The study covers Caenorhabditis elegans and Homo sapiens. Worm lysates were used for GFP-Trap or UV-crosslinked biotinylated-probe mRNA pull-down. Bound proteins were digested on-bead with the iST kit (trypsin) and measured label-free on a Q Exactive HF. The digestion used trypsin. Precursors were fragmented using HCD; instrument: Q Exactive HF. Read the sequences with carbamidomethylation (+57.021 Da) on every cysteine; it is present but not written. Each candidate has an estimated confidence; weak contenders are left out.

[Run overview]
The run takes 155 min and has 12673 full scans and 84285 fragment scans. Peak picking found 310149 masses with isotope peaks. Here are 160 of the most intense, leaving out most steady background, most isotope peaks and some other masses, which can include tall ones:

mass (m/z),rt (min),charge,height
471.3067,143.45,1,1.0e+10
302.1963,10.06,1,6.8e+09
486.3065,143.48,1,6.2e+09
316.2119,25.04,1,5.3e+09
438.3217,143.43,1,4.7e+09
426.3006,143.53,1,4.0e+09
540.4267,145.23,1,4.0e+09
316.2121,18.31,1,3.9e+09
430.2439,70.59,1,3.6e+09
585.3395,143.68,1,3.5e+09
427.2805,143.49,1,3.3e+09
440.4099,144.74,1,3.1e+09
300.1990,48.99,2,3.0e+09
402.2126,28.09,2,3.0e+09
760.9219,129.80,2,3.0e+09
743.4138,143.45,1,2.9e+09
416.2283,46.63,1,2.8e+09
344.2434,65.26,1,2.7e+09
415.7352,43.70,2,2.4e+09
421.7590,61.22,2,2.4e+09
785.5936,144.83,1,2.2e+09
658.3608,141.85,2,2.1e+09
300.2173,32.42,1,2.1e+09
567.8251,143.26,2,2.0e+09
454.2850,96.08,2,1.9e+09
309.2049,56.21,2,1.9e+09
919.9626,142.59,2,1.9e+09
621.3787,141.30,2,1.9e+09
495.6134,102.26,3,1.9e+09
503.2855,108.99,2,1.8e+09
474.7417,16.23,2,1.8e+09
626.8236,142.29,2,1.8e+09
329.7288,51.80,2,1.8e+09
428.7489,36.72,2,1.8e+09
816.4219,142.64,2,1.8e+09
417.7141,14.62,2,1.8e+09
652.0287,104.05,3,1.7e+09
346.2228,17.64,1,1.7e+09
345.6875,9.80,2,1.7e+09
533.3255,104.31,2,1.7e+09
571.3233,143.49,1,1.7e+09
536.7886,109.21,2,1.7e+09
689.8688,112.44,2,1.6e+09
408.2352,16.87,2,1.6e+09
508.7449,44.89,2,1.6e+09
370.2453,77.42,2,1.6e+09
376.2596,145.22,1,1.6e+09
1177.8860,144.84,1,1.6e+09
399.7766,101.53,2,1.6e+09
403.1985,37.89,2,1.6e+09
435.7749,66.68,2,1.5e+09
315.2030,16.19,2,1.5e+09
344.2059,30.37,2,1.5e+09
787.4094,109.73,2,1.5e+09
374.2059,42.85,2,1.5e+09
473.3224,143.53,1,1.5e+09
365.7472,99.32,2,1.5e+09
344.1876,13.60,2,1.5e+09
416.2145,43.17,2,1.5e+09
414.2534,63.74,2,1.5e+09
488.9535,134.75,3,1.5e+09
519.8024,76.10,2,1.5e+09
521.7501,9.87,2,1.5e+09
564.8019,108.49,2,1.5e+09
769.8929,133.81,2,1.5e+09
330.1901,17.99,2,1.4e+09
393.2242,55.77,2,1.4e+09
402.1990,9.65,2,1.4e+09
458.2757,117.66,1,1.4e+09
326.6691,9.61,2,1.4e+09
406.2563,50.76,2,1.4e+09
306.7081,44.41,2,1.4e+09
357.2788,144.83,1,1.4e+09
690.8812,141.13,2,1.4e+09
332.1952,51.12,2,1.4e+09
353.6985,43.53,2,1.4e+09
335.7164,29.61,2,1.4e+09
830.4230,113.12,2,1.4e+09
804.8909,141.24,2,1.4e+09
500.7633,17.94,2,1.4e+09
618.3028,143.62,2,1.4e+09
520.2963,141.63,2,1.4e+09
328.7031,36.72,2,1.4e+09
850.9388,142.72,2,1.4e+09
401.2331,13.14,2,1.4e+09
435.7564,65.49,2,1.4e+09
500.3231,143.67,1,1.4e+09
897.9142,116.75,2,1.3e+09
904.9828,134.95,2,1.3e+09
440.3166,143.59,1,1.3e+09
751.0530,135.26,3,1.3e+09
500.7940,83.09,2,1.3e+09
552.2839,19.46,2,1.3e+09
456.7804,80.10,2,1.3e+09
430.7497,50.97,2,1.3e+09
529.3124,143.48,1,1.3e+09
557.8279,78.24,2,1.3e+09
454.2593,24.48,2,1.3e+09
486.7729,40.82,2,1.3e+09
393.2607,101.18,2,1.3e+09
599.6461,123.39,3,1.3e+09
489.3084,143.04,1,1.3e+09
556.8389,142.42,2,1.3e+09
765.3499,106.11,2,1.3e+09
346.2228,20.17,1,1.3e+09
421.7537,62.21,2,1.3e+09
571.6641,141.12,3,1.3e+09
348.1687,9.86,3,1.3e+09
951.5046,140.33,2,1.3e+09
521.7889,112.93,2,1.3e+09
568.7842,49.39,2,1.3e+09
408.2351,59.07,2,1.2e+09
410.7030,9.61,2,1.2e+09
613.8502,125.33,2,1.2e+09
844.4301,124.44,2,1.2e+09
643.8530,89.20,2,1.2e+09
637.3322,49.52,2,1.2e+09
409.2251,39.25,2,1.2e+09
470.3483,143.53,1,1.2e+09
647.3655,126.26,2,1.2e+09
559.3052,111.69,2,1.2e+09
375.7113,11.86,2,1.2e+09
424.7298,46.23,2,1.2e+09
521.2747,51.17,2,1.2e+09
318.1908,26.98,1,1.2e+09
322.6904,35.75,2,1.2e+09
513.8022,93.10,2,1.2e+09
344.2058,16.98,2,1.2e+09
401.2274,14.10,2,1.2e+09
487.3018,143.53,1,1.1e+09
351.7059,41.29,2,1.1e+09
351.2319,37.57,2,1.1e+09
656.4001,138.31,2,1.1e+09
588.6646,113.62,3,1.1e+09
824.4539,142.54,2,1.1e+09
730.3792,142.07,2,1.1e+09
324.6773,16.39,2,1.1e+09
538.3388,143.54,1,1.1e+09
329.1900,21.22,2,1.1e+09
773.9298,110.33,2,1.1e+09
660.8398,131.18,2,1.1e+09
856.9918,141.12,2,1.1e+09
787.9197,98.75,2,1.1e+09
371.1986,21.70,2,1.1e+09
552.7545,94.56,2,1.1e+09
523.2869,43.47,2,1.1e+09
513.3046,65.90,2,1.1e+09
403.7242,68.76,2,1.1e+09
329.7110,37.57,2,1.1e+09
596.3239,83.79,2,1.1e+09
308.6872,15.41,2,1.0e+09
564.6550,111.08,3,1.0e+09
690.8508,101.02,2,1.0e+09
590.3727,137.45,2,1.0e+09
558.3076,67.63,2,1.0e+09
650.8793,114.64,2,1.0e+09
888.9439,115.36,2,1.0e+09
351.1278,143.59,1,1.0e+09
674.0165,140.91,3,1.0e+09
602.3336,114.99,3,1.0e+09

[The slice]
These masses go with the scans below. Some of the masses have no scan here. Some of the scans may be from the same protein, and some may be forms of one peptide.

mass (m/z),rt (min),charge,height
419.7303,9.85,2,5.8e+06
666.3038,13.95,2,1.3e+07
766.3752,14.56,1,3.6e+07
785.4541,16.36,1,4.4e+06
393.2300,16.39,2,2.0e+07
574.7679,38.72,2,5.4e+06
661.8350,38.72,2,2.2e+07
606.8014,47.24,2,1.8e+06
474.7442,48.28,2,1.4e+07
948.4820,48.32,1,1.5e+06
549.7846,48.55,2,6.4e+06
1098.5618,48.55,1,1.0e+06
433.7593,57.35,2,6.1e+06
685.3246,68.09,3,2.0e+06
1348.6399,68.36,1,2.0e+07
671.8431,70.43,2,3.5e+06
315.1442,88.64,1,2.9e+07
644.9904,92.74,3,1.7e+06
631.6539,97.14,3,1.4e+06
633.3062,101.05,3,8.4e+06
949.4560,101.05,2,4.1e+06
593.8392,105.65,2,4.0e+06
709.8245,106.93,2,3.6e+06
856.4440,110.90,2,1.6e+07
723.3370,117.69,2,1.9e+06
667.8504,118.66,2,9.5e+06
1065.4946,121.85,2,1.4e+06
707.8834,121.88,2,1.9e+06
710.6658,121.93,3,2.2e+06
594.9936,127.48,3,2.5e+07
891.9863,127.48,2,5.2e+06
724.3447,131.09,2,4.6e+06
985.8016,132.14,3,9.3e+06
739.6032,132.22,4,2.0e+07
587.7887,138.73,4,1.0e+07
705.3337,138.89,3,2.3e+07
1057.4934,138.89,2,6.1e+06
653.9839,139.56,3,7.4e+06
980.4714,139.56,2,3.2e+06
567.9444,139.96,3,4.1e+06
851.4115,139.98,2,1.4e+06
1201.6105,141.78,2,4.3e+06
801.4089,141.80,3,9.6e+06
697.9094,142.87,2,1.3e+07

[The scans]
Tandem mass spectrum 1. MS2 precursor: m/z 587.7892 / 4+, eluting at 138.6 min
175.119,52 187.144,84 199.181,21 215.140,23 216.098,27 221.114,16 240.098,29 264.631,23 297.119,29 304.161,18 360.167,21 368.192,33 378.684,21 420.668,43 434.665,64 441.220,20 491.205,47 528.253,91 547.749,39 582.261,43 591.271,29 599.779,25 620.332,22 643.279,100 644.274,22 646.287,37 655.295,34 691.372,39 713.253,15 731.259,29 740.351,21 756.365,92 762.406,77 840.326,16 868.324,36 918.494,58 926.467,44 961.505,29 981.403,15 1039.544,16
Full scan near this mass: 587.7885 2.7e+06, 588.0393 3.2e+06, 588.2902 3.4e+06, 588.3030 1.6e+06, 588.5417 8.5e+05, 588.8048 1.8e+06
Leading candidate: [Acetyl]-SFHDDSHILSQLGILDSHER
Conf.: 99%
Also possible: -
Protein: Permeability-Determining Transcription Factor (pdtf-1, Q22806)
Peak annotations:
mz,ion
175.119,y1
216.098,internal SQ
221.114,y3²⁺
264.631,y4²⁺
304.161,y2
378.684,y6²⁺
434.665,b7²⁺
441.220,y3
491.205,b8²⁺
528.253,y4
547.749,b9²⁺
582.261,b10-H2O²⁺
591.271,b10²⁺
643.279,y5
646.287,b11-H2O²⁺
655.295,b11²⁺
713.253,b6-H2O
731.259,b6
740.351,b13²⁺
756.365,y6
840.326,a7
868.324,b7
926.467,y8
981.403,b8
1039.544,y9

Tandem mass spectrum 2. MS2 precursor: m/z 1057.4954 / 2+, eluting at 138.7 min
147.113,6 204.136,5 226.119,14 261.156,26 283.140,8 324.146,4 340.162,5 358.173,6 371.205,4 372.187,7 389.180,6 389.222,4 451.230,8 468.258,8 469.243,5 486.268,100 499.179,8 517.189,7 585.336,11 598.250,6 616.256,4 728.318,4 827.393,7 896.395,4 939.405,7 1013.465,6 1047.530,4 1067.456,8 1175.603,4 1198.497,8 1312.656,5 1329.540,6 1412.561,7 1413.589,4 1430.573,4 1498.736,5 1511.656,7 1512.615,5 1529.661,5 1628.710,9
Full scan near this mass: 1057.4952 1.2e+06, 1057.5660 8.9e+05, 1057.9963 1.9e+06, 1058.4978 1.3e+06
Leading candidate: DDANTVWHQMMTVVPQGGK
Conf.: 99%
Also possible: -
Protein: Nematode cuticle collagen N-terminal domain-containing protein (col-129, Q21556)
Peak annotations:
mz,ion
147.113,y1
204.136,y2
226.119,internal PQ
261.156,y3
283.140,internal PQG
324.146,internal WH
340.162,internal PQGG
371.205,y4-H2O
372.187,y4-NH3
389.222,y4
469.243,y5-NH3
486.268,y5
499.179,b5-H2O
517.189,b5
585.336,y6
598.250,b6-H2O
616.256,b6
939.405,b8
1047.530,y10
1067.456,b9
1175.603,y11
1198.497,b10
1312.656,y12
1329.540,b11
1412.561,b12-H2O
1430.573,b12
1498.736,y13
1511.656,b13-H2O
1512.615,b13-NH3
1529.661,b13
1628.710,b14

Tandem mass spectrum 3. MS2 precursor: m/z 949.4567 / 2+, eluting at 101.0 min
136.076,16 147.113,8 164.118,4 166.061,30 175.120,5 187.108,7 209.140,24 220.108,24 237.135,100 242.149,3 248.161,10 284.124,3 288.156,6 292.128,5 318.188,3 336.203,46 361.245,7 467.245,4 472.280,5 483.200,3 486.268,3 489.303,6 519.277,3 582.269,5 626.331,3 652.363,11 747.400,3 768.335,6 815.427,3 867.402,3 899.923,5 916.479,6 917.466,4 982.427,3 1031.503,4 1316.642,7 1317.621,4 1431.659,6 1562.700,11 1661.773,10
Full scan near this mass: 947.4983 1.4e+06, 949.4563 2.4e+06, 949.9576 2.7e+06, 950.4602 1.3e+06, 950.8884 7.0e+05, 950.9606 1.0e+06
Leading candidate: VHVMDGEVDTYYQLTK
Conf.: 99%
Also possible: -
Protein: Coronin-7 (pod-1, K8ESK9)
Peak annotations:
mz,ion
136.076,Y immonium
147.113,y1
209.140,a2
237.135,b2
242.149,internal QL
248.161,y2
292.128,internal YQ
318.188,b3-H2O
336.203,b3
361.245,y3
467.245,b4
472.280,y4-NH3
483.200,internal HVMD
489.303,y4
582.269,b5
652.363,y5
768.335,b7
815.427,y6
867.402,b8
899.923,y15²⁺
916.479,y7
982.427,b9
1031.503,y8
1316.642,y11
1431.659,y12
1562.700,y13
1661.773,y14

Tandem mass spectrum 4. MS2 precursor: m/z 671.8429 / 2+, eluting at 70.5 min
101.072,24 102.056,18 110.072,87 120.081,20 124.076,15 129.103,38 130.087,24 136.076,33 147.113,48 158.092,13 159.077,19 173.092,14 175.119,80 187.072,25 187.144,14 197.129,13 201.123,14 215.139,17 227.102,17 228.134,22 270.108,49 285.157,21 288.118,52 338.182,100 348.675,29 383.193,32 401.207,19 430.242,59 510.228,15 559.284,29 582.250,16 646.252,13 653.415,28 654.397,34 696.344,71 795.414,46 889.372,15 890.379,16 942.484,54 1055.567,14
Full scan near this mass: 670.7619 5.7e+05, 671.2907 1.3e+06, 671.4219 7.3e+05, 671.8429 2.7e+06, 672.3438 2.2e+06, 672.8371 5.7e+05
Leading candidate: DATLFVHEPASR
Conf.: 99%
Also possible: -
Protein: Coronin-7 (pod-1, K8ESK9)
Peak annotations:
mz,ion
102.056,E immonium
110.072,H immonium
120.081,F immonium
158.092,y1-NH3
159.077,a2
173.092,internal AT
175.119,y1
187.072,b2
187.144,internal TL-CO
197.129,internal TL-H2O
215.139,internal TL
227.102,internal EP
270.108,b3-H2O
288.118,b3
348.675,y6²⁺
383.193,b4-H2O
401.207,b4
430.242,y4
559.284,y5
696.344,y6
795.414,y7
942.484,y8
1055.567,y9

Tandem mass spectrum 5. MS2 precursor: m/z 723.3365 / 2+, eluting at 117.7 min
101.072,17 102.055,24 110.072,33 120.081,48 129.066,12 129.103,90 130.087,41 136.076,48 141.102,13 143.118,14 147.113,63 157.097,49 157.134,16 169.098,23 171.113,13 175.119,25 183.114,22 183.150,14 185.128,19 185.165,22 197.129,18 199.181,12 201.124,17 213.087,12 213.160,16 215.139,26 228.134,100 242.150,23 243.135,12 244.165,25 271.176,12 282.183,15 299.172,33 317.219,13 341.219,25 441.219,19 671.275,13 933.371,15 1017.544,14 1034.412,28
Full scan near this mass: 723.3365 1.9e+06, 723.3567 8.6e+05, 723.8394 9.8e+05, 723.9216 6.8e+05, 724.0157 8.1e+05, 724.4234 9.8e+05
Leading candidate: GVAALTFDDDYMK
Conf.: 99%
Also possible: -
Protein: Vacuolar protein sorting-associated protein 13 (vps-13a, Q94010)
Peak annotations:
mz,ion
120.081,F immonium
129.103,a2
130.087,y1-NH3
136.076,Y immonium
143.118,internal VA-CO
147.113,y1
157.097,b2
157.134,internal AL-CO
171.113,internal VA
185.128,internal AL
197.129,internal LT-H2O
215.139,internal LT
228.134,b3
242.150,internal VAA
271.176,a4
299.172,b4
441.219,y3
671.275,y5
933.371,y7
1034.412,y8

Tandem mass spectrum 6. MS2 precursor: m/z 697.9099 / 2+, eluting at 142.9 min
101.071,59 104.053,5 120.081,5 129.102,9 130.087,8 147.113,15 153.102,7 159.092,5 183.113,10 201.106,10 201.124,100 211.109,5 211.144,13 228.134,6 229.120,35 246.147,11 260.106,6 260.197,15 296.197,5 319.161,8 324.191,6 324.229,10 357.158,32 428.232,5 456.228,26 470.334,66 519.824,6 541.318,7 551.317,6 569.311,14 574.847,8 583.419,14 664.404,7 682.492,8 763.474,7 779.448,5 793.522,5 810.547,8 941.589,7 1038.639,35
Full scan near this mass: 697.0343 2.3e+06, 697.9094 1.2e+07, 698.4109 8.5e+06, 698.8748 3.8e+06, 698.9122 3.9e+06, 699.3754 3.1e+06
Leading candidate: DLQPMQVLPLLK
Conf.: 99%
Also possible: -
Protein: Small-subunit processome Utp12 domain-containing protein (CELE_T10B5.3, O76407)
Peak annotations:
mz,ion
101.071,Q immonium
104.053,M immonium
129.102,y1-H2O
130.087,y1-NH3
147.113,y1
201.124,a2
211.109,b2-H2O
211.144,internal LP
228.134,internal QV
229.120,b2
260.106,internal MQ
260.197,y2
324.229,internal LPL
357.158,internal QPM
456.228,internal PMQV
470.334,y4
519.824,y9²⁺
569.311,internal PMQVL
583.419,y5
682.492,y6
793.522,y7-NH3
810.547,y7
941.589,y8
1038.639,y9

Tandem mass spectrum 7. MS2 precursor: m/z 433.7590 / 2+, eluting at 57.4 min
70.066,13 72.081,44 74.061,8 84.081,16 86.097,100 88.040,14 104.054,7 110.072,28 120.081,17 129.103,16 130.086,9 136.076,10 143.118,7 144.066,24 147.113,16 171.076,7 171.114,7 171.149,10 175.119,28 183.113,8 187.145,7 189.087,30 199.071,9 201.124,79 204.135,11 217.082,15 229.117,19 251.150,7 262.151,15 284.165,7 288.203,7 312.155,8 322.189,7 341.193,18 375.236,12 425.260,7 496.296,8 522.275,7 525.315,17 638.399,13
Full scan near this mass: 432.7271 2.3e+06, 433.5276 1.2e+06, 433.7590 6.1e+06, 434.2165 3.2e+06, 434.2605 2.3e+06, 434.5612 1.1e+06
Leading candidate: DLLALHGK
Conf.: 98%
Also possible: -
Protein: Small-subunit processome Utp12 domain-containing protein (CELE_T10B5.3, O76407)
Peak annotations:
mz,ion
84.081,K-NH3 immonium
86.097,L/I immonium
88.040,a1
110.072,H immonium
129.103,y1-H2O
130.086,y1-NH3
147.113,y1
201.124,a2
204.135,y2
229.117,b2
251.150,internal LH
322.189,internal ALH
341.193,y3
525.315,y5
638.399,y6

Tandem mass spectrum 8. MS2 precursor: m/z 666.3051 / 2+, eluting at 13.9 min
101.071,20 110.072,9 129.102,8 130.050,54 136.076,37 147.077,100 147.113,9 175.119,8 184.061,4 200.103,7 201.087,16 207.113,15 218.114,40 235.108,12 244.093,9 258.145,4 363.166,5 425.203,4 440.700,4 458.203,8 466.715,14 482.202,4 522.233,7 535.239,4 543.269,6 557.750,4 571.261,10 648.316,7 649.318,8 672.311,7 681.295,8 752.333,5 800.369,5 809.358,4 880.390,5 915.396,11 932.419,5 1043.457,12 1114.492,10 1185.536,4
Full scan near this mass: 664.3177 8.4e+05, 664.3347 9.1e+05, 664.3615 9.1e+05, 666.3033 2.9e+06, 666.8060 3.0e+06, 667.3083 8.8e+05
Leading candidate: YAQAHTQDQAAQ
Conf.: 99%
Also possible: -
Protein: Nose resistant-to-fluoxetine protein N-terminal domain-containing protein (ndg-4, G5EF61)
Peak annotations:
mz,ion
101.071,Q immonium
110.072,H immonium
130.050,y1-NH3
136.076,Y immonium
147.077,y1
200.103,y2-H2O
201.087,y2-NH3
207.113,a2
218.114,y2
235.108,b2
244.093,internal QD
363.166,b3
440.700,y8-H2O²⁺
458.203,b8²⁺
482.202,internal HTQD
522.233,b9²⁺
543.269,a5
557.750,b10²⁺
571.261,b5
672.311,b6
800.369,b7
880.390,y8-H2O
915.396,b8
1043.457,b9
1114.492,b10
1185.536,b11

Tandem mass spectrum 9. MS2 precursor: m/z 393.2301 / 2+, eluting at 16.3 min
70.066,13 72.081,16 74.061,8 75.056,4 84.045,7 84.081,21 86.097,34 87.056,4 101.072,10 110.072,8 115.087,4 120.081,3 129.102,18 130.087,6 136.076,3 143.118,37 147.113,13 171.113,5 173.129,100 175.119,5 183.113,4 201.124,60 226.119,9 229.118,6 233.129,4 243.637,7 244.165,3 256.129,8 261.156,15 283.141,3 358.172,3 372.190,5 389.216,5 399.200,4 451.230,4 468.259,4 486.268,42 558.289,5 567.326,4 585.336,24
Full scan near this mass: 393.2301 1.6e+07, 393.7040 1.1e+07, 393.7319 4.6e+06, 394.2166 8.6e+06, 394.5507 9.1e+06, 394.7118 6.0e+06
Relative to scan 2, the neutral mass is about 1328.53 Da lighter. Recurring here: that scan's y1, y3, y4, y5 and y6.
Leading candidate: TVVPQGGK
Conf.: 99%
Also possible: -
Protein: Nematode cuticle collagen N-terminal domain-containing protein (col-129, Q21556)
Peak annotations:
mz,ion
70.066,P immonium
72.081,V immonium
74.061,a1
84.045,Q-NH3 immonium
84.081,K-NH3 immonium
101.072,Q immonium
129.102,y1-H2O
130.087,y1-NH3
147.113,y1
173.129,a2
183.113,b2-H2O
201.124,b2
226.119,internal PQ
243.637,y5²⁺
261.156,y3
283.141,internal PQG
372.190,y4-NH3
389.216,y4
486.268,y5
585.336,y6

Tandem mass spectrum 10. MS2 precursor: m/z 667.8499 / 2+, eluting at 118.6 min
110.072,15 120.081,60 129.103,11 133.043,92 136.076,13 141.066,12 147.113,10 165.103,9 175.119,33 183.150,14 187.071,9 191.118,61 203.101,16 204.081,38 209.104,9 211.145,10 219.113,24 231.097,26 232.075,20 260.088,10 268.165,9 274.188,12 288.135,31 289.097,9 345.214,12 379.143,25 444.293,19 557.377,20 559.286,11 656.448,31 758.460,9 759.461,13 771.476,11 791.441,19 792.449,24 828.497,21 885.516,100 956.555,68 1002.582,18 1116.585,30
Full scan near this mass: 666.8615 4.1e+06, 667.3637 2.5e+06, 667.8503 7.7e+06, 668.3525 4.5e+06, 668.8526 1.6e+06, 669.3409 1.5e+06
Leading candidate: AFCAGGDVLAVVR
Conf.: 99%
Also possible: -
Protein: 3-hydroxyisobutyryl-CoA hydrolase, mitochondrial (hach-1, Q19278)
Peak annotations:
mz,ion
120.081,F immonium
133.043,C(cam) immonium
175.119,y1
191.118,a2
204.081,internal CA-CO
219.113,b2
232.075,internal CA
274.188,y2
289.097,internal CAG
379.143,b3
444.293,y4
557.377,y5
656.448,y6
771.476,y7
828.497,y8
885.516,y9
956.555,y10
1116.585,y11

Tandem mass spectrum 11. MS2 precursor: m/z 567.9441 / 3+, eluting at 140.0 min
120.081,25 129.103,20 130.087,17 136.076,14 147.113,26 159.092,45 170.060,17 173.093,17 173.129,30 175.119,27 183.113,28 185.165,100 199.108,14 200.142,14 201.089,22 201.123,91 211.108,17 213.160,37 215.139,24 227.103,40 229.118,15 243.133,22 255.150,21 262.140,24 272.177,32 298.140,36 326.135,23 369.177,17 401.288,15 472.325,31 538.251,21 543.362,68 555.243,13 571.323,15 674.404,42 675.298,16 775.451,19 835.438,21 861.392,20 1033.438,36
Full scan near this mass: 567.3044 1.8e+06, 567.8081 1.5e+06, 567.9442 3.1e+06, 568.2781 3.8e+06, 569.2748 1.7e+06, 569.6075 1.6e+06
Leading candidate: VLEVDIGDWHFEDK
Conf.: 99%
Also possible: -
Protein: Vacuolar protein sorting-associated protein 13 (vps-13a, Q94010)
Peak annotations:
mz,ion
120.081,F immonium
129.103,y1-H2O
130.087,y1-NH3
147.113,y1
159.092,W immonium
185.165,a2
213.160,b2
262.140,y2
538.251,y4
861.392,y6
1033.438,y8

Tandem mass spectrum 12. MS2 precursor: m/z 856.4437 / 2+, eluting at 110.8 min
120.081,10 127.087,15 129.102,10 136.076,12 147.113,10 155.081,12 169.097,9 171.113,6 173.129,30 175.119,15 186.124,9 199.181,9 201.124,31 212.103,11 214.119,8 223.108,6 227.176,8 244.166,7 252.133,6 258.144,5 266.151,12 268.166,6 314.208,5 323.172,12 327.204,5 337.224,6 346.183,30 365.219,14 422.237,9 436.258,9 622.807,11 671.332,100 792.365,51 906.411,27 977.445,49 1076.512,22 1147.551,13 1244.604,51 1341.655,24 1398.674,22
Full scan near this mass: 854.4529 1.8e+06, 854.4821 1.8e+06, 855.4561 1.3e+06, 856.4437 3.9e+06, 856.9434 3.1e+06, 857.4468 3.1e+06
Leading candidate: SLLGPPAVANPYADNGR
Conf.: 99%
Also possible: -
Protein: Mitochondrial import inner membrane translocase subunit TIM50 (scpl-4, Q22647)
Peak annotations:
mz,ion
127.087,internal GP-CO
136.076,Y immonium
155.081,internal GP
169.097,internal PA
171.113,internal LG
173.129,a2
175.119,y1
199.181,internal LL-CO
201.124,b2
212.103,internal NP
227.176,internal LL
252.133,internal GPP
266.151,internal PPA
268.166,internal LGP
314.208,b3
323.172,internal GPPA
346.183,y3
365.219,internal LGPP
436.258,internal PPAVA
622.807,y12²⁺
671.332,y13²⁺
792.365,y7
906.411,y8
977.445,y9
1076.512,y10
1147.551,y11
1244.604,y12
1341.655,y13
1398.674,y14

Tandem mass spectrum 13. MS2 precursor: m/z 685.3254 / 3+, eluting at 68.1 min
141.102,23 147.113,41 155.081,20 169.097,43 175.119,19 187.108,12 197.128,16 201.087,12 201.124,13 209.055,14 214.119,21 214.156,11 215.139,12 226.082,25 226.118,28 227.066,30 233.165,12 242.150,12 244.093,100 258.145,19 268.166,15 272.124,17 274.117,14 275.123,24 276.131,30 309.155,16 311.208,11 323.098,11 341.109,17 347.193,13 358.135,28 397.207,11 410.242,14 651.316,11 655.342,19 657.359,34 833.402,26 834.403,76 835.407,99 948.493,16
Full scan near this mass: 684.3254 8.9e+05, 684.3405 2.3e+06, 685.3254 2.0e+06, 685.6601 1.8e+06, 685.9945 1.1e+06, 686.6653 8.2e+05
Leading candidate: unassigned

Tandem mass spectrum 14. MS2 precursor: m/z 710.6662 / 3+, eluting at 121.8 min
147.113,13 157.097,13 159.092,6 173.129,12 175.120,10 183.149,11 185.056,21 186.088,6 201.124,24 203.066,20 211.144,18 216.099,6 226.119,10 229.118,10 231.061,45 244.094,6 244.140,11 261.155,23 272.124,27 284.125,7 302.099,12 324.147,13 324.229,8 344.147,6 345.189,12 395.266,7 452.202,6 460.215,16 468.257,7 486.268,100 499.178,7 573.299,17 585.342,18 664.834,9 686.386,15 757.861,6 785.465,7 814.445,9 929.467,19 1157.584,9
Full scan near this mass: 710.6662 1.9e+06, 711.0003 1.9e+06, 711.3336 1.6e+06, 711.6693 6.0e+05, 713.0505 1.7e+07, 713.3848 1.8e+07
Compared with scan 2, this peptide measures about 16.00 Da heavier. Recurring here: that scan's y1, y3, y5 and y6.
Leading candidate: DDANTVWHQMM[Oxidation]TVVPQGGK
Conf.: 55%
Also possible: DDANTVWHQM[Oxidation]MTVVPQGGK [40%]
The fragments leave the site open.
Protein: Nematode cuticle collagen N-terminal domain-containing protein (col-129, Q21556)
Peak annotations, assuming the first:
mz,ion
147.113,y1
159.092,W immonium
173.129,internal TV-CO
186.088,internal AN
201.124,internal TV
203.066,a2
216.099,internal NT
226.119,internal PQ
231.061,b2
261.155,y3
302.099,b3
324.147,internal WH
452.202,internal WHQ
486.268,y5
499.178,b5-H2O
585.342,y6
664.834,y12²⁺
757.861,y13²⁺
785.465,y8

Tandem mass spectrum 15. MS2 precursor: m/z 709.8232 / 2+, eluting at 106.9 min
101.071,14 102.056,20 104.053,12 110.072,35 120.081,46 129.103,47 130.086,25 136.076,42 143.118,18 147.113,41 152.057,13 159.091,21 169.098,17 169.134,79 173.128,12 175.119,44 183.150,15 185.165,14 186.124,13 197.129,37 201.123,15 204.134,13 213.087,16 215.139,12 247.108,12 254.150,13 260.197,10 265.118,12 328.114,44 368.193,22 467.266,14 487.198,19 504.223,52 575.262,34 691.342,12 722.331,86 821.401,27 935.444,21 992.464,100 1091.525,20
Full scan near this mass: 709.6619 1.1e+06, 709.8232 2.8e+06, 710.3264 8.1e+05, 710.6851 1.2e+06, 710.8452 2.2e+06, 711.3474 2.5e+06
Leading candidate: no peptide assigned

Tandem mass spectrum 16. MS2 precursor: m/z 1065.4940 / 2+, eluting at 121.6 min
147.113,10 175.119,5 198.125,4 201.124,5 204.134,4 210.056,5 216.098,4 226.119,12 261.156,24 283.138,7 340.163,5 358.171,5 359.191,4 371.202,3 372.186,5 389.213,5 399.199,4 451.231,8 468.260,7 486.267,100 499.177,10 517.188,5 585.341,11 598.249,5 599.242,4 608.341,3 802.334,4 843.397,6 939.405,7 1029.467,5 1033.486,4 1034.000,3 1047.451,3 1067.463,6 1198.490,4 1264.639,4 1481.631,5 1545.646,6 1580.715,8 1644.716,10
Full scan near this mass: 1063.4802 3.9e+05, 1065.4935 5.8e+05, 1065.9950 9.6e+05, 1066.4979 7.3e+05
Against scan 2, the neutral mass is about 16.00 Da heavier. Recurring here: scan 2's b9, b10, y1, y2, y3, y4, y5 and y6. Shifted by that mass: scan 2's b13 to 1545.646, b14 to 1644.716.
Leading candidate: DDANTVWHQMM[Oxidation]TVVPQGGK
Conf.: 90%
Also possible: DDANTVWHQM[Oxidation]MTVVPQGGK [10%]
The fragments leave the site open.
Protein: Nematode cuticle collagen N-terminal domain-containing protein (col-129, Q21556)
Peak annotations, assuming the first:
mz,ion
147.113,y1
198.125,internal PQ-CO
201.124,internal TV
204.134,y2
216.098,internal NT
226.119,internal PQ
261.156,y3
283.138,internal PQG
340.163,internal PQGG
371.202,y4-H2O
372.186,y4-NH3
389.213,y4
486.267,y5
499.177,b5-H2O
517.188,b5
585.341,y6
598.249,b6-H2O
599.242,b6-NH3
802.334,b7
939.405,b8
1033.486,parent-CH4SO²⁺
1067.463,b9
1198.490,b10
1264.639,y12-CH4SO
1545.646,b13
1580.715,b14-CH4SO
1644.716,b14

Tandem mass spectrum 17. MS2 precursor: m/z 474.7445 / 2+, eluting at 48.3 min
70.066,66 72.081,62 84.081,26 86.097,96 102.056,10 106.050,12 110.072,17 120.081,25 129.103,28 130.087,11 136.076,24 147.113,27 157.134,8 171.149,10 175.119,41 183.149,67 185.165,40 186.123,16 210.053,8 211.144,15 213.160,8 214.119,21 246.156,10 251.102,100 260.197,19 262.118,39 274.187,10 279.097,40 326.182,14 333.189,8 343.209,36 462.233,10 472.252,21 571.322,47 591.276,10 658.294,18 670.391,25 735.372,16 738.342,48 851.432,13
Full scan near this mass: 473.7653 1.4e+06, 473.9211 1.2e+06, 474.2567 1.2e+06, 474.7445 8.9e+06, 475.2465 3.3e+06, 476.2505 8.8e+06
Leading candidate: DYVVEPAR
Conf.: 99%
Also possible: -
Protein: Mitochondrial import inner membrane translocase subunit TIM50 (scpl-4, Q22647)
Peak annotations:
mz,ion
70.066,P immonium
72.081,V immonium
102.056,E immonium
136.076,Y immonium
175.119,y1
246.156,y2
251.102,a2
279.097,b2
326.182,y3-NH3
343.209,y3
472.252,y4
571.322,y5
670.391,y6

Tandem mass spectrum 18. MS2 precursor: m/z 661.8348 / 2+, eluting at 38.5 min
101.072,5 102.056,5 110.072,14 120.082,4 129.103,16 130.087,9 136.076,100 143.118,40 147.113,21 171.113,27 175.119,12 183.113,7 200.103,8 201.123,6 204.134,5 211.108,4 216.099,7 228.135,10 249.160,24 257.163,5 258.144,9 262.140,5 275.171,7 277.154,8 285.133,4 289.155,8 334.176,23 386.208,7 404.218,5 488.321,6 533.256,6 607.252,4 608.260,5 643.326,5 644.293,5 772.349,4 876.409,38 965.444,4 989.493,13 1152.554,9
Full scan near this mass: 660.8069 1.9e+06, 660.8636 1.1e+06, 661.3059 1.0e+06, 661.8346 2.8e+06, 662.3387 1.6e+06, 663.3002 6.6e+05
Leading candidate: AVYLSQQEEQK
Conf.: 99%
Also possible: -
Protein: Mitochondrial import inner membrane translocase subunit TIM50 (scpl-4, Q22647)
Peak annotations:
mz,ion
101.072,Q immonium
102.056,E immonium
129.103,y1-H2O
130.087,y1-NH3
136.076,Y immonium
143.118,a2
147.113,y1
171.113,b2
183.113,internal LS-H2O
201.123,internal LS
216.099,internal SQ
249.160,internal YL-CO
257.163,y2-H2O
258.144,y2-NH3
275.171,y2
277.154,internal YL
334.176,b3
386.208,y3-H2O
404.218,y3
533.256,y4
644.293,y5-NH3
772.349,y6-NH3
876.409,y7
989.493,y8
1152.554,y9

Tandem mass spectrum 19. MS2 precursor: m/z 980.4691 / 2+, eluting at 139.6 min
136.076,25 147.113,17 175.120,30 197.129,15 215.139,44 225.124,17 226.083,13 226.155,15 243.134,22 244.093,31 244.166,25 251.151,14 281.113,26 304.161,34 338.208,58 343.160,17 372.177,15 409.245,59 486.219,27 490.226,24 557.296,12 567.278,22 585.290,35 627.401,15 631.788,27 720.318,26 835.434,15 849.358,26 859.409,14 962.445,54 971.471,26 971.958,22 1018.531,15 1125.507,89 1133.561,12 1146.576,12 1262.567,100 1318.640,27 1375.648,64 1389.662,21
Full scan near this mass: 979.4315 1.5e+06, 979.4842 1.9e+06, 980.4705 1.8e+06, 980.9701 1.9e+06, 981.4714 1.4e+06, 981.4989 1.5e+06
Leading candidate: EIENVLHYLETEGEER
Conf.: 99%
Also possible: -
Protein: Laminin-like protein lam-2 (lam-2, Q18823)
Peak annotations:
mz,ion
136.076,Y immonium
175.120,y1
215.139,a2
225.124,b2-H2O
226.083,internal EN-H2O
243.134,b2
244.093,internal EN
251.151,internal LH
304.161,y2
343.160,internal ENV
372.177,b3
486.219,b4
490.226,y4
557.296,a5
567.278,b5-H2O
585.290,b5
631.788,y10²⁺
720.318,y6
835.434,b7
849.358,y7
859.409,y14²⁺
962.445,y8
971.471,parent-H2O²⁺
971.958,parent-NH3²⁺
1125.507,y9
1262.567,y10
1375.648,y11

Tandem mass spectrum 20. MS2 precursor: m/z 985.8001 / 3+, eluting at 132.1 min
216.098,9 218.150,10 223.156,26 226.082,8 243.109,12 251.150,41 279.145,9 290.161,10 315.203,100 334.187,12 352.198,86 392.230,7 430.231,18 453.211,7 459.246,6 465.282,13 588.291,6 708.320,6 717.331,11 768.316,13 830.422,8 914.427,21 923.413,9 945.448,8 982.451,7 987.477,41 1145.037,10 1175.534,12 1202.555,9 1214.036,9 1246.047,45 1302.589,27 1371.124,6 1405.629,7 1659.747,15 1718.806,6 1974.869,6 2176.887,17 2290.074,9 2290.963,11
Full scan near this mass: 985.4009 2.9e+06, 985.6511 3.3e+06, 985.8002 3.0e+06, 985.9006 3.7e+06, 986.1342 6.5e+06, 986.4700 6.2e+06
Leading candidate: TIHLSDAEDVRPMLQYYSQYDDPAK
Conf.: 99%
Also possible: -
Protein: Mitochondrial import inner membrane translocase subunit TIM50 (scpl-4, Q22647)
Peak annotations:
mz,ion
216.098,internal SQ
218.150,y2
223.156,internal IH-CO
251.150,internal IH
315.203,y3
334.187,b3-H2O
352.198,b3
430.231,y4
453.211,y8-H2O²⁺
465.282,b4
708.320,y6
914.427,y23³⁺
923.413,y8
982.451,b9
987.477,y16²⁺
1145.037,y19²⁺
1202.555,y20²⁺
1246.047,y21²⁺
1302.589,y22²⁺
1371.124,y23²⁺

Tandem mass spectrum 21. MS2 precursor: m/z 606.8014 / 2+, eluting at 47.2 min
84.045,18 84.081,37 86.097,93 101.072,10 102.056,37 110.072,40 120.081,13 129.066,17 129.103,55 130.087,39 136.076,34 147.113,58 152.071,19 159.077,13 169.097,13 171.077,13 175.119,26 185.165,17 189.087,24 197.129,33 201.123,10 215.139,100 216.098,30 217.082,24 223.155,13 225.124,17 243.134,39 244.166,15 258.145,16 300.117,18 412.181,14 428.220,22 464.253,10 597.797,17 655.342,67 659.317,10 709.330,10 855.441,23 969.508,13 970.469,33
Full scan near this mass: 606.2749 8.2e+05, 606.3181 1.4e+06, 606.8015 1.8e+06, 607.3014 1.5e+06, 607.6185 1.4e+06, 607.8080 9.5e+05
Leading candidate: ELDYRPYEK
Conf.: 90%
Also possible: -
Protein: Coronin-7 (pod-1, K8ESK9)
Peak annotations:
mz,ion
84.045,E-H2O immonium
84.081,K-NH3 immonium
86.097,L/I immonium
102.056,a1
129.103,y1-H2O
130.087,y1-NH3
136.076,Y immonium
147.113,y1
215.139,a2
225.124,b2-H2O
243.134,b2
258.145,y2-H2O
428.220,y6²⁺
597.797,parent-H2O²⁺
659.317,b5-H2O
855.441,y6
970.469,y7

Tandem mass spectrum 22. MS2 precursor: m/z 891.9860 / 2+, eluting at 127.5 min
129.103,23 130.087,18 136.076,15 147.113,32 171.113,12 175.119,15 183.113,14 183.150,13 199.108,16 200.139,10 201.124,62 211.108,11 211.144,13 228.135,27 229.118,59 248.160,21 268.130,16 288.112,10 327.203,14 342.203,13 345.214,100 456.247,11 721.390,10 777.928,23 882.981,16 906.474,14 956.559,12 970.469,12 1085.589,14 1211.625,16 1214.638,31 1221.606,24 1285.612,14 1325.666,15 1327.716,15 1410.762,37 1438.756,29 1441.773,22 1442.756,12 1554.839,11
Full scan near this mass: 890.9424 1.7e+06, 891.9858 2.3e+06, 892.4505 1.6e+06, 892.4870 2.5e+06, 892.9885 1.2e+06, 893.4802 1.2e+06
Leading candidate: EVLNLEEIRDNLPTK
Conf.: 99%
Also possible: -
Protein: Laminin-like protein lam-2 (lam-2, Q18823)
Peak annotations:
mz,ion
129.103,y1-H2O
130.087,y1-NH3
147.113,y1
171.113,internal PT-CO
183.150,internal LP-CO
199.108,internal PT
200.139,internal LN-CO
201.124,a2
211.108,b2-H2O
211.144,internal LP
228.135,internal LN
229.118,b2
248.160,y2
327.203,y3-H2O
342.203,b3
345.214,y3
456.247,b4
721.390,y12²⁺
777.928,y13²⁺
882.981,parent-H2O²⁺
956.559,y8
1085.589,y9
1211.625,b10
1214.638,y10
1325.666,b11
1327.716,y11
1410.762,a12
1438.756,b12
1441.773,y12
1554.839,y13

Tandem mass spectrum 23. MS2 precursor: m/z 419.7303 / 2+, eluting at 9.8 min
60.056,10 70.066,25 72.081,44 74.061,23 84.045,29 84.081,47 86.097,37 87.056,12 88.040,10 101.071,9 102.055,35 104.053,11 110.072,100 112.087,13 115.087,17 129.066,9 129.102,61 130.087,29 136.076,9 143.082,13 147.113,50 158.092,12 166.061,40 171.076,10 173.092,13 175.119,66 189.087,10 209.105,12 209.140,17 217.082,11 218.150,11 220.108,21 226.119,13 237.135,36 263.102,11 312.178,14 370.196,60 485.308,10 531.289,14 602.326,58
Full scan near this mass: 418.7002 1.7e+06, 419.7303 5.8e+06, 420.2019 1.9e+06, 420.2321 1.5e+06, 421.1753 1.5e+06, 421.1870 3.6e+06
Leading candidate: VHAEVQR
Conf.: 85%
Also possible: another sequence or form [15%]
Protein: Kinesin motor domain-containing protein (CELE_T28C6.7, X5M5W2)
Peak annotations:
mz,ion
72.081,V immonium
84.045,E-H2O immonium
101.071,Q immonium
102.055,E immonium
110.072,H immonium
112.087,R-NH3 immonium
158.092,y1-NH3
175.119,y1
209.140,a2
237.135,b2
370.196,y6²⁺
531.289,y4
602.326,y5

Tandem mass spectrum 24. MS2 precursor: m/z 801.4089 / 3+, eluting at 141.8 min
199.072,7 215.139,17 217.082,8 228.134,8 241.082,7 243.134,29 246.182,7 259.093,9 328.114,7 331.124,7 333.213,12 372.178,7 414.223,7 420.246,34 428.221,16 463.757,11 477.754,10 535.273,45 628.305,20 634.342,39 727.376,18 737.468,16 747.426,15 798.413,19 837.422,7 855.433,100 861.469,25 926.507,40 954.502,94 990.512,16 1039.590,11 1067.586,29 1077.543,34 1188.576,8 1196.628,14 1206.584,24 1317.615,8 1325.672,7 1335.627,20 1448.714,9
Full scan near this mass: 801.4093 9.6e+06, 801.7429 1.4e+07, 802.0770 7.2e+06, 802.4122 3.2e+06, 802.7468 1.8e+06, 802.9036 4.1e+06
Leading candidate: ELRNDVAGVLEESENLVDSSVK
Conf.: 99%
Also possible: -
Protein: Laminin-like protein lam-2 (lam-2, Q18823)
Peak annotations:
mz,ion
199.072,internal ES-H2O
215.139,a2
217.082,internal ES
228.134,internal NL
241.082,internal EE-H2O
243.134,b2
246.182,y2
259.093,internal EE
331.124,internal SEN
333.213,y3
372.178,internal LEE
420.246,y4
428.221,b8²⁺
477.754,b9²⁺
535.273,y5
628.305,b5
634.342,y6
727.376,b6
747.426,y7
798.413,b7
837.422,b8-H2O
855.433,b8
861.469,y8
926.507,a9
954.502,b9
990.512,y9
1039.590,a10
1067.586,b10
1077.543,y10
1188.576,y11-H2O
1196.628,b11
1206.584,y11
1317.615,y12-H2O
1325.672,b12
1335.627,y12
1448.714,y13

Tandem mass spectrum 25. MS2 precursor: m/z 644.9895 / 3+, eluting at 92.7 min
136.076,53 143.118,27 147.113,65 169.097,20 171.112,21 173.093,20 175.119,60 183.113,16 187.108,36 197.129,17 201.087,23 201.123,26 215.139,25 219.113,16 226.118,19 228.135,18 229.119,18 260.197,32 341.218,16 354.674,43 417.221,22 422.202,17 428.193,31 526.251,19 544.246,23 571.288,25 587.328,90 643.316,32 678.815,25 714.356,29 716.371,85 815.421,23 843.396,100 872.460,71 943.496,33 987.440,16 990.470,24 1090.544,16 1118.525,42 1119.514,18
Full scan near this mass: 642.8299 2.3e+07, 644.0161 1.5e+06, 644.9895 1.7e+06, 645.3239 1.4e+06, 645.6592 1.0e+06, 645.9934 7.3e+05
Leading candidate: SRNDAVAEFAGVEGINQR
Conf.: 99%
Also possible: -
Protein: Laminin-like protein lam-2 (lam-2, Q18823)
Peak annotations:
mz,ion
143.118,internal AV-CO
171.112,internal AV
173.093,internal AE-CO
175.119,y1
201.087,internal AE
201.123,internal VE-CO
219.113,internal FA
228.135,internal IN
229.119,internal VE
417.221,y3
422.202,b8²⁺
544.246,b5
587.328,y5
643.316,b6
714.356,b7
716.371,y6
843.396,b8
872.460,y8
943.496,y9
990.470,b9
1118.525,b11

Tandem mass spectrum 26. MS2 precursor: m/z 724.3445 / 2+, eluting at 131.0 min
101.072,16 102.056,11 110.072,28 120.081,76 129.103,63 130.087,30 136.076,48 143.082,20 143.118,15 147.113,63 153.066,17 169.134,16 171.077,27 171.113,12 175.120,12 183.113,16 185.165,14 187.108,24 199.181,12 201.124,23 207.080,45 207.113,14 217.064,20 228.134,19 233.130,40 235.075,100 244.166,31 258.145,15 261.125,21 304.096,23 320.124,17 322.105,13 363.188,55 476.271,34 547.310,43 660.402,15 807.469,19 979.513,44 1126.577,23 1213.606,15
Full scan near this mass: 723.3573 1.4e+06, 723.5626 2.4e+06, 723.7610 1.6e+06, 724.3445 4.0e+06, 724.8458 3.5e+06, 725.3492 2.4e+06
Leading candidate: M[Oxidation]SSFGDFIALSEK
Conf.: 99%
Also possible: -
Protein: Bifunctional purine biosynthesis protein ATIC (atic-1, Q95QQ4)
Peak annotations:
mz,ion
102.056,E immonium
120.081,F immonium
129.103,y1-H2O
130.087,y1-NH3
147.113,y1
171.077,b2-CH4SO
183.113,internal LS-H2O
201.124,internal LS
207.080,a2
217.064,b2-H2O
235.075,b2
258.145,y2-H2O
304.096,b3-H2O
320.124,internal FGD
322.105,b3
363.188,y3
476.271,y4
547.310,y5
807.469,y7
979.513,y9
1126.577,y10
1213.606,y11

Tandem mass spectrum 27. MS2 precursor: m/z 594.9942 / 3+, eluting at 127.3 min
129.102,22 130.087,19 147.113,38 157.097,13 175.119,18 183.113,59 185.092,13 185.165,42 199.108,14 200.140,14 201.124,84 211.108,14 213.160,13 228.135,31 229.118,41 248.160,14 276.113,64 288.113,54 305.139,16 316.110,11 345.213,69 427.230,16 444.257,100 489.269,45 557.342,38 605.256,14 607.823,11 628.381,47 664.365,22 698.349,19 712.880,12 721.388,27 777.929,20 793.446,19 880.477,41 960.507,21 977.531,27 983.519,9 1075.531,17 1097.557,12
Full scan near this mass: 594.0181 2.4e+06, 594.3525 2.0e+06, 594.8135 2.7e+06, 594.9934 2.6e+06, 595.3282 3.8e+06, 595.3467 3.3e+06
Same neutral mass as scan 22, at another charge and at about the same time. The peaks in common include scan 22's b2, y1, y2, y3, y12²⁺ and y13²⁺.
Leading candidate: EVLNLEEIRDNLPTK
Conf.: 99%
Also possible: -
Protein: Laminin-like protein lam-2 (lam-2, Q18823)
Peak annotations:
mz,ion
129.102,y1-H2O
130.087,y1-NH3
147.113,y1
201.124,a2
211.108,b2-H2O
229.118,b2
248.160,y2
345.213,y3
607.823,y10²⁺
664.365,y11²⁺
712.880,y12-NH3²⁺
721.388,y12²⁺
777.929,y13²⁺

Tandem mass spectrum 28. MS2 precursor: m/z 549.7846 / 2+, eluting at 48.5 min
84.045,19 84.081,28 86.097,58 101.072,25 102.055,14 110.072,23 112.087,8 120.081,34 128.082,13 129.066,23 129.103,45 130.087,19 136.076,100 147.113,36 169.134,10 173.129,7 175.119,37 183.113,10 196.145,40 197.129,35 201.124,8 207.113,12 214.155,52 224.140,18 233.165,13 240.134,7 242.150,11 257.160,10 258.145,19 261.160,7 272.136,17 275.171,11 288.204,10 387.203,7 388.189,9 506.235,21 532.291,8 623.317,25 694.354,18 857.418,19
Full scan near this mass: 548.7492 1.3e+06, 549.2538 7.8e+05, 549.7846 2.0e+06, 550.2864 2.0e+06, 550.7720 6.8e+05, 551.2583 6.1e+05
Leading candidate: QIYAGSGFQK
Conf.: 99%
Also possible: -
Protein: Histidine acid phosphatase (pho-14, O17373)
Peak annotations:
mz,ion
84.045,Q-NH3 immonium
84.081,K-NH3 immonium
86.097,L/I immonium
101.072,a1
120.081,F immonium
129.066,internal AG
129.103,y1-H2O
130.087,y1-NH3
136.076,Y immonium
147.113,y1
214.155,a2
224.140,b2-H2O
242.150,b2
257.160,y2-H2O
258.145,y2-NH3
275.171,y2
387.203,b3-H2O
388.189,b3-NH3
623.317,y6
694.354,y7
857.418,y8

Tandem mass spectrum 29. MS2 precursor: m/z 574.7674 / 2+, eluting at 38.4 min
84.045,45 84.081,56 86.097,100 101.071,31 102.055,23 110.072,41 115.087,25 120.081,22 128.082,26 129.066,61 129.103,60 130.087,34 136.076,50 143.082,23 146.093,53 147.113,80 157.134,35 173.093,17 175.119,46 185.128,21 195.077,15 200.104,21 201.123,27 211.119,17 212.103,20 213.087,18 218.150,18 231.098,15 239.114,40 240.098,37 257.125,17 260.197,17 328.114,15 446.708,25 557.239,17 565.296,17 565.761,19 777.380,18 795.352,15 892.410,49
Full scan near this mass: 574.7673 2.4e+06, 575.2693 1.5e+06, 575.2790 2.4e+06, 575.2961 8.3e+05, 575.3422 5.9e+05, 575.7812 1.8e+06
Leading candidate: QQPDDSSMLK
Conf.: 99%
Also possible: -
Protein: Mitochondrial import inner membrane translocase subunit TIM50 (scpl-4, Q22647)
Peak annotations:
mz,ion
84.045,Q-NH3 immonium
84.081,K-NH3 immonium
86.097,L/I immonium
101.071,a1
129.103,y1-H2O
130.087,y1-NH3
147.113,y1
239.114,b2-H2O
240.098,b2-NH3
257.125,b2
260.197,y2
328.114,internal PDD
446.708,y8²⁺
565.296,y5
565.761,parent-H2O²⁺
795.352,y7
892.410,y8

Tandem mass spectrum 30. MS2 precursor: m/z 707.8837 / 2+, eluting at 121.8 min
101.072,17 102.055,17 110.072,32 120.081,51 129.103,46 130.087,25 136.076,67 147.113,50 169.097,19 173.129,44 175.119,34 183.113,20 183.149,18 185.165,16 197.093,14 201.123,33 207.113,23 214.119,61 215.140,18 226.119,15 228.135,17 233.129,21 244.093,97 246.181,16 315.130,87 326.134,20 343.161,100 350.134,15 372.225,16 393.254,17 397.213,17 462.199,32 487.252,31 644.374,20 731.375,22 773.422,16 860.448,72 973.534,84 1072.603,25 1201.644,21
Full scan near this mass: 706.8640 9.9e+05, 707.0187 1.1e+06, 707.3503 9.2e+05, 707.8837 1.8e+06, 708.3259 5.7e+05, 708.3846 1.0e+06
Leading candidate: VNEVLSEVEQLR
Conf.: 99%
Also possible: -
Protein: Kinesin motor domain-containing protein (CELE_T28C6.7, X5M5W2)
Peak annotations:
mz,ion
101.072,Q immonium
102.055,E immonium
175.119,y1
197.093,b2-NH3
214.119,b2
326.134,b3-NH3
343.161,b3
644.374,y5
773.422,y6
860.448,y7
973.534,y8
1072.603,y9
1201.644,y10

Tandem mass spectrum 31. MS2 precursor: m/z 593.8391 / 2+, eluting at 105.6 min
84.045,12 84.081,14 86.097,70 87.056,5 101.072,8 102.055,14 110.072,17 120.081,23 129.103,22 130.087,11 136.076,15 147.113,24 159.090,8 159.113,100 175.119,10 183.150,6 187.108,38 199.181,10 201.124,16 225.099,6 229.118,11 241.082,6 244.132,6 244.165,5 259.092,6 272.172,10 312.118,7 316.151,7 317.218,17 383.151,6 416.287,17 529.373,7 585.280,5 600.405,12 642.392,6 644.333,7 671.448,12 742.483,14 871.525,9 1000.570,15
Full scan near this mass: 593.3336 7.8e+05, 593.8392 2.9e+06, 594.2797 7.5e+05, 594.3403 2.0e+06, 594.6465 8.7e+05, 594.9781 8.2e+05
Leading candidate: SVEEAAAIVGLK
Conf.: 99%
Also possible: -
Protein: Protein FMC1 homolog (C29E4.12, Q8MNU8)
Peak annotations:
mz,ion
84.045,E-H2O immonium
84.081,K-NH3 immonium
86.097,L/I immonium
102.055,E immonium
129.103,y1-H2O
130.087,y1-NH3
147.113,y1
159.113,a2
187.108,b2
201.124,internal VE-CO
229.118,internal VE
241.082,internal EE-H2O
259.092,internal EE
316.151,b3
317.218,y3
416.287,y4
529.373,y5
600.405,y6
671.448,y7
742.483,y8
871.525,y9
1000.570,y10

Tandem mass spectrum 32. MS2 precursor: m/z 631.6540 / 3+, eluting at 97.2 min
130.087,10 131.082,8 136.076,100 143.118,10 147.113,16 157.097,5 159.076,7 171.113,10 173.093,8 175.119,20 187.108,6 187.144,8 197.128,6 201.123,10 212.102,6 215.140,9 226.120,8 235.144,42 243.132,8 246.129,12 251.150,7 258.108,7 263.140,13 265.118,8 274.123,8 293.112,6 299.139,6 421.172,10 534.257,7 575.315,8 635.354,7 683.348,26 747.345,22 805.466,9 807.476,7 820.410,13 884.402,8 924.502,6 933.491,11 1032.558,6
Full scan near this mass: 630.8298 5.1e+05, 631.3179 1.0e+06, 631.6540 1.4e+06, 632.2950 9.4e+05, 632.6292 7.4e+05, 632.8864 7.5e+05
Leading candidate: VYYEQLVLHPEAQM[Oxidation]R picked at isotope +1
Conf.: 55%
Also possible: VYYEQLVLHP[Oxidation]EAQMR picked at isotope +1 [10%]; another sequence or form [35%]
The fragments leave the site open.
Protein: Protein-tyrosine sulfotransferase A (tpst-1, O77081), if the peptide is right
Peak annotations, assuming the first:
mz,ion
136.076,Y immonium
175.119,y1
235.144,a2
251.150,internal LH
258.108,internal EQ
263.140,b2
265.118,internal YE-CO
293.112,internal YE
421.172,internal YEQ
534.257,internal YEQL
683.348,y6-CH4SO
747.345,y6
820.410,y7-CH4SO
884.402,y7
933.491,y8-CH4SO
1032.558,y9-CH4SO

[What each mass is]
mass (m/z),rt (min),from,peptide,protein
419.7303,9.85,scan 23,VHAEVQR,Kinesin motor domain-containing protein (X5M5W2)
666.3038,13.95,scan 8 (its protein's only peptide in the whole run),YAQAHTQDQAAQ,ndg-4 (rests on one peptide)
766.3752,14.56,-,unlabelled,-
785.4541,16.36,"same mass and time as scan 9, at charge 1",TVVPQGGK,col-129
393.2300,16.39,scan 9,TVVPQGGK,col-129
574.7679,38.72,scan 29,QQPDDSSMLK,scpl-4
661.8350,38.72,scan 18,AVYLSQQEEQK,scpl-4
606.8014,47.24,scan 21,ELDYRPYEK,pod-1
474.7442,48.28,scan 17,DYVVEPAR,scpl-4
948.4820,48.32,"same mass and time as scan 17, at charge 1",DYVVEPAR,scpl-4
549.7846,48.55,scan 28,QIYAGSGFQK,pho-14
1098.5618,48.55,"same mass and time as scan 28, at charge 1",QIYAGSGFQK,pho-14
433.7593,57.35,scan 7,DLLALHGK,Small-subunit processome Utp12 domain-containing protein (O76407)
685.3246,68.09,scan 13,unlabelled,-
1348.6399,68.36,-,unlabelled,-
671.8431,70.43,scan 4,DATLFVHEPASR,pod-1
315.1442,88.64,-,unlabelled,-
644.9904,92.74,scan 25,SRNDAVAEFAGVEGINQR,lam-2
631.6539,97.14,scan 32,VYYEQLVLHPEAQM[Oxidation]R picked at isotope +1 (uncertain),"tpst-1, if the peptide is right"
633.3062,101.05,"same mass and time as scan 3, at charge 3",VHVMDGEVDTYYQLTK,pod-1
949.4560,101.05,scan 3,VHVMDGEVDTYYQLTK,pod-1
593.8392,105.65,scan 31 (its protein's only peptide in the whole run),SVEEAAAIVGLK,C29E4.12 (rests on one peptide)
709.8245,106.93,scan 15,unlabelled,-
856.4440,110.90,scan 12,SLLGPPAVANPYADNGR,scpl-4
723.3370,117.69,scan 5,GVAALTFDDDYMK,vps-13a
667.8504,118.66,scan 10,AFCAGGDVLAVVR,hach-1
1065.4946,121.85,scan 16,DDANTVWHQMM[Oxidation]TVVPQGGK (site uncertain),col-129
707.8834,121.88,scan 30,VNEVLSEVEQLR,Kinesin motor domain-containing protein (X5M5W2)
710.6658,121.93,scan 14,DDANTVWHQMM[Oxidation]TVVPQGGK (site uncertain),col-129
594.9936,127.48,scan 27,EVLNLEEIRDNLPTK,lam-2
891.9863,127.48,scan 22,EVLNLEEIRDNLPTK,lam-2
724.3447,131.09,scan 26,M[Oxidation]SSFGDFIALSEK,atic-1
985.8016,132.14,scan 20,TIHLSDAEDVRPMLQYYSQYDDPAK,scpl-4
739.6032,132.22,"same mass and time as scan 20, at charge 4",TIHLSDAEDVRPMLQYYSQYDDPAK,scpl-4
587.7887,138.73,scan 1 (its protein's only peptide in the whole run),[Acetyl]-SFHDDSHILSQLGILDSHER,pdtf-1 (rests on one peptide)
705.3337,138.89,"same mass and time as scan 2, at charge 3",DDANTVWHQMMTVVPQGGK,col-129
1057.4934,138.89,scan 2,DDANTVWHQMMTVVPQGGK,col-129
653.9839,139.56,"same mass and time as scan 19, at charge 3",EIENVLHYLETEGEER,lam-2
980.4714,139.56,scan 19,EIENVLHYLETEGEER,lam-2
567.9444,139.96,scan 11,VLEVDIGDWHFEDK,vps-13a
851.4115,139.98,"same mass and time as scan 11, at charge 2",VLEVDIGDWHFEDK,vps-13a
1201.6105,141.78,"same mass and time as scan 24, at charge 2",ELRNDVAGVLEESENLVDSSVK,lam-2
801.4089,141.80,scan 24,ELRNDVAGVLEESENLVDSSVK,lam-2
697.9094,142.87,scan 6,DLQPMQVLPLLK,Small-subunit processome Utp12 domain-containing protein (O76407)

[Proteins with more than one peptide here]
- Scans 2, 9, 14 and 16: 2 peptides of Nematode cuticle collagen N-terminal domain-containing protein (col-129, Q21556). These scans cover residues 49-67 of its 337 residues.
- Scans 3, 4 and 21: 3 peptides of Coronin-7 (pod-1, K8ESK9). These scans cover residues 366-381, 498-506 and 786-797 of its 1136 residues.
- Scans 5 and 11: 2 peptides of Vacuolar protein sorting-associated protein 13 (vps-13a, Q94010). These scans cover residues 2498-2511 and 2970-2982 of its 3212 residues.
- Scans 6 and 7: 2 peptides of Small-subunit processome Utp12 domain-containing protein (CELE_T10B5.3, O76407). These scans cover residues 117-128 and 186-193 of its 295 residues.
- Scans 12, 17, 18, 20 and 29: 5 peptides of Mitochondrial import inner membrane translocase subunit TIM50 (scpl-4, Q22647). These scans cover residues 29-45, 224-231, 386-410, 416-426 and 428-437 of its 452 residues.
- Scans 19, 22, 24, 25 and 27: 4 peptides of Laminin-like protein lam-2 (lam-2, Q18823). These scans cover residues 1162-1177, 1302-1323, 1401-1418 and 1606-1620 of its 1633 residues.
- Scans 23 and 30: 2 peptides of Kinesin motor domain-containing protein (CELE_T28C6.7, X5M5W2). These scans cover residues 565-576 and 944-950 of its 2318 residues.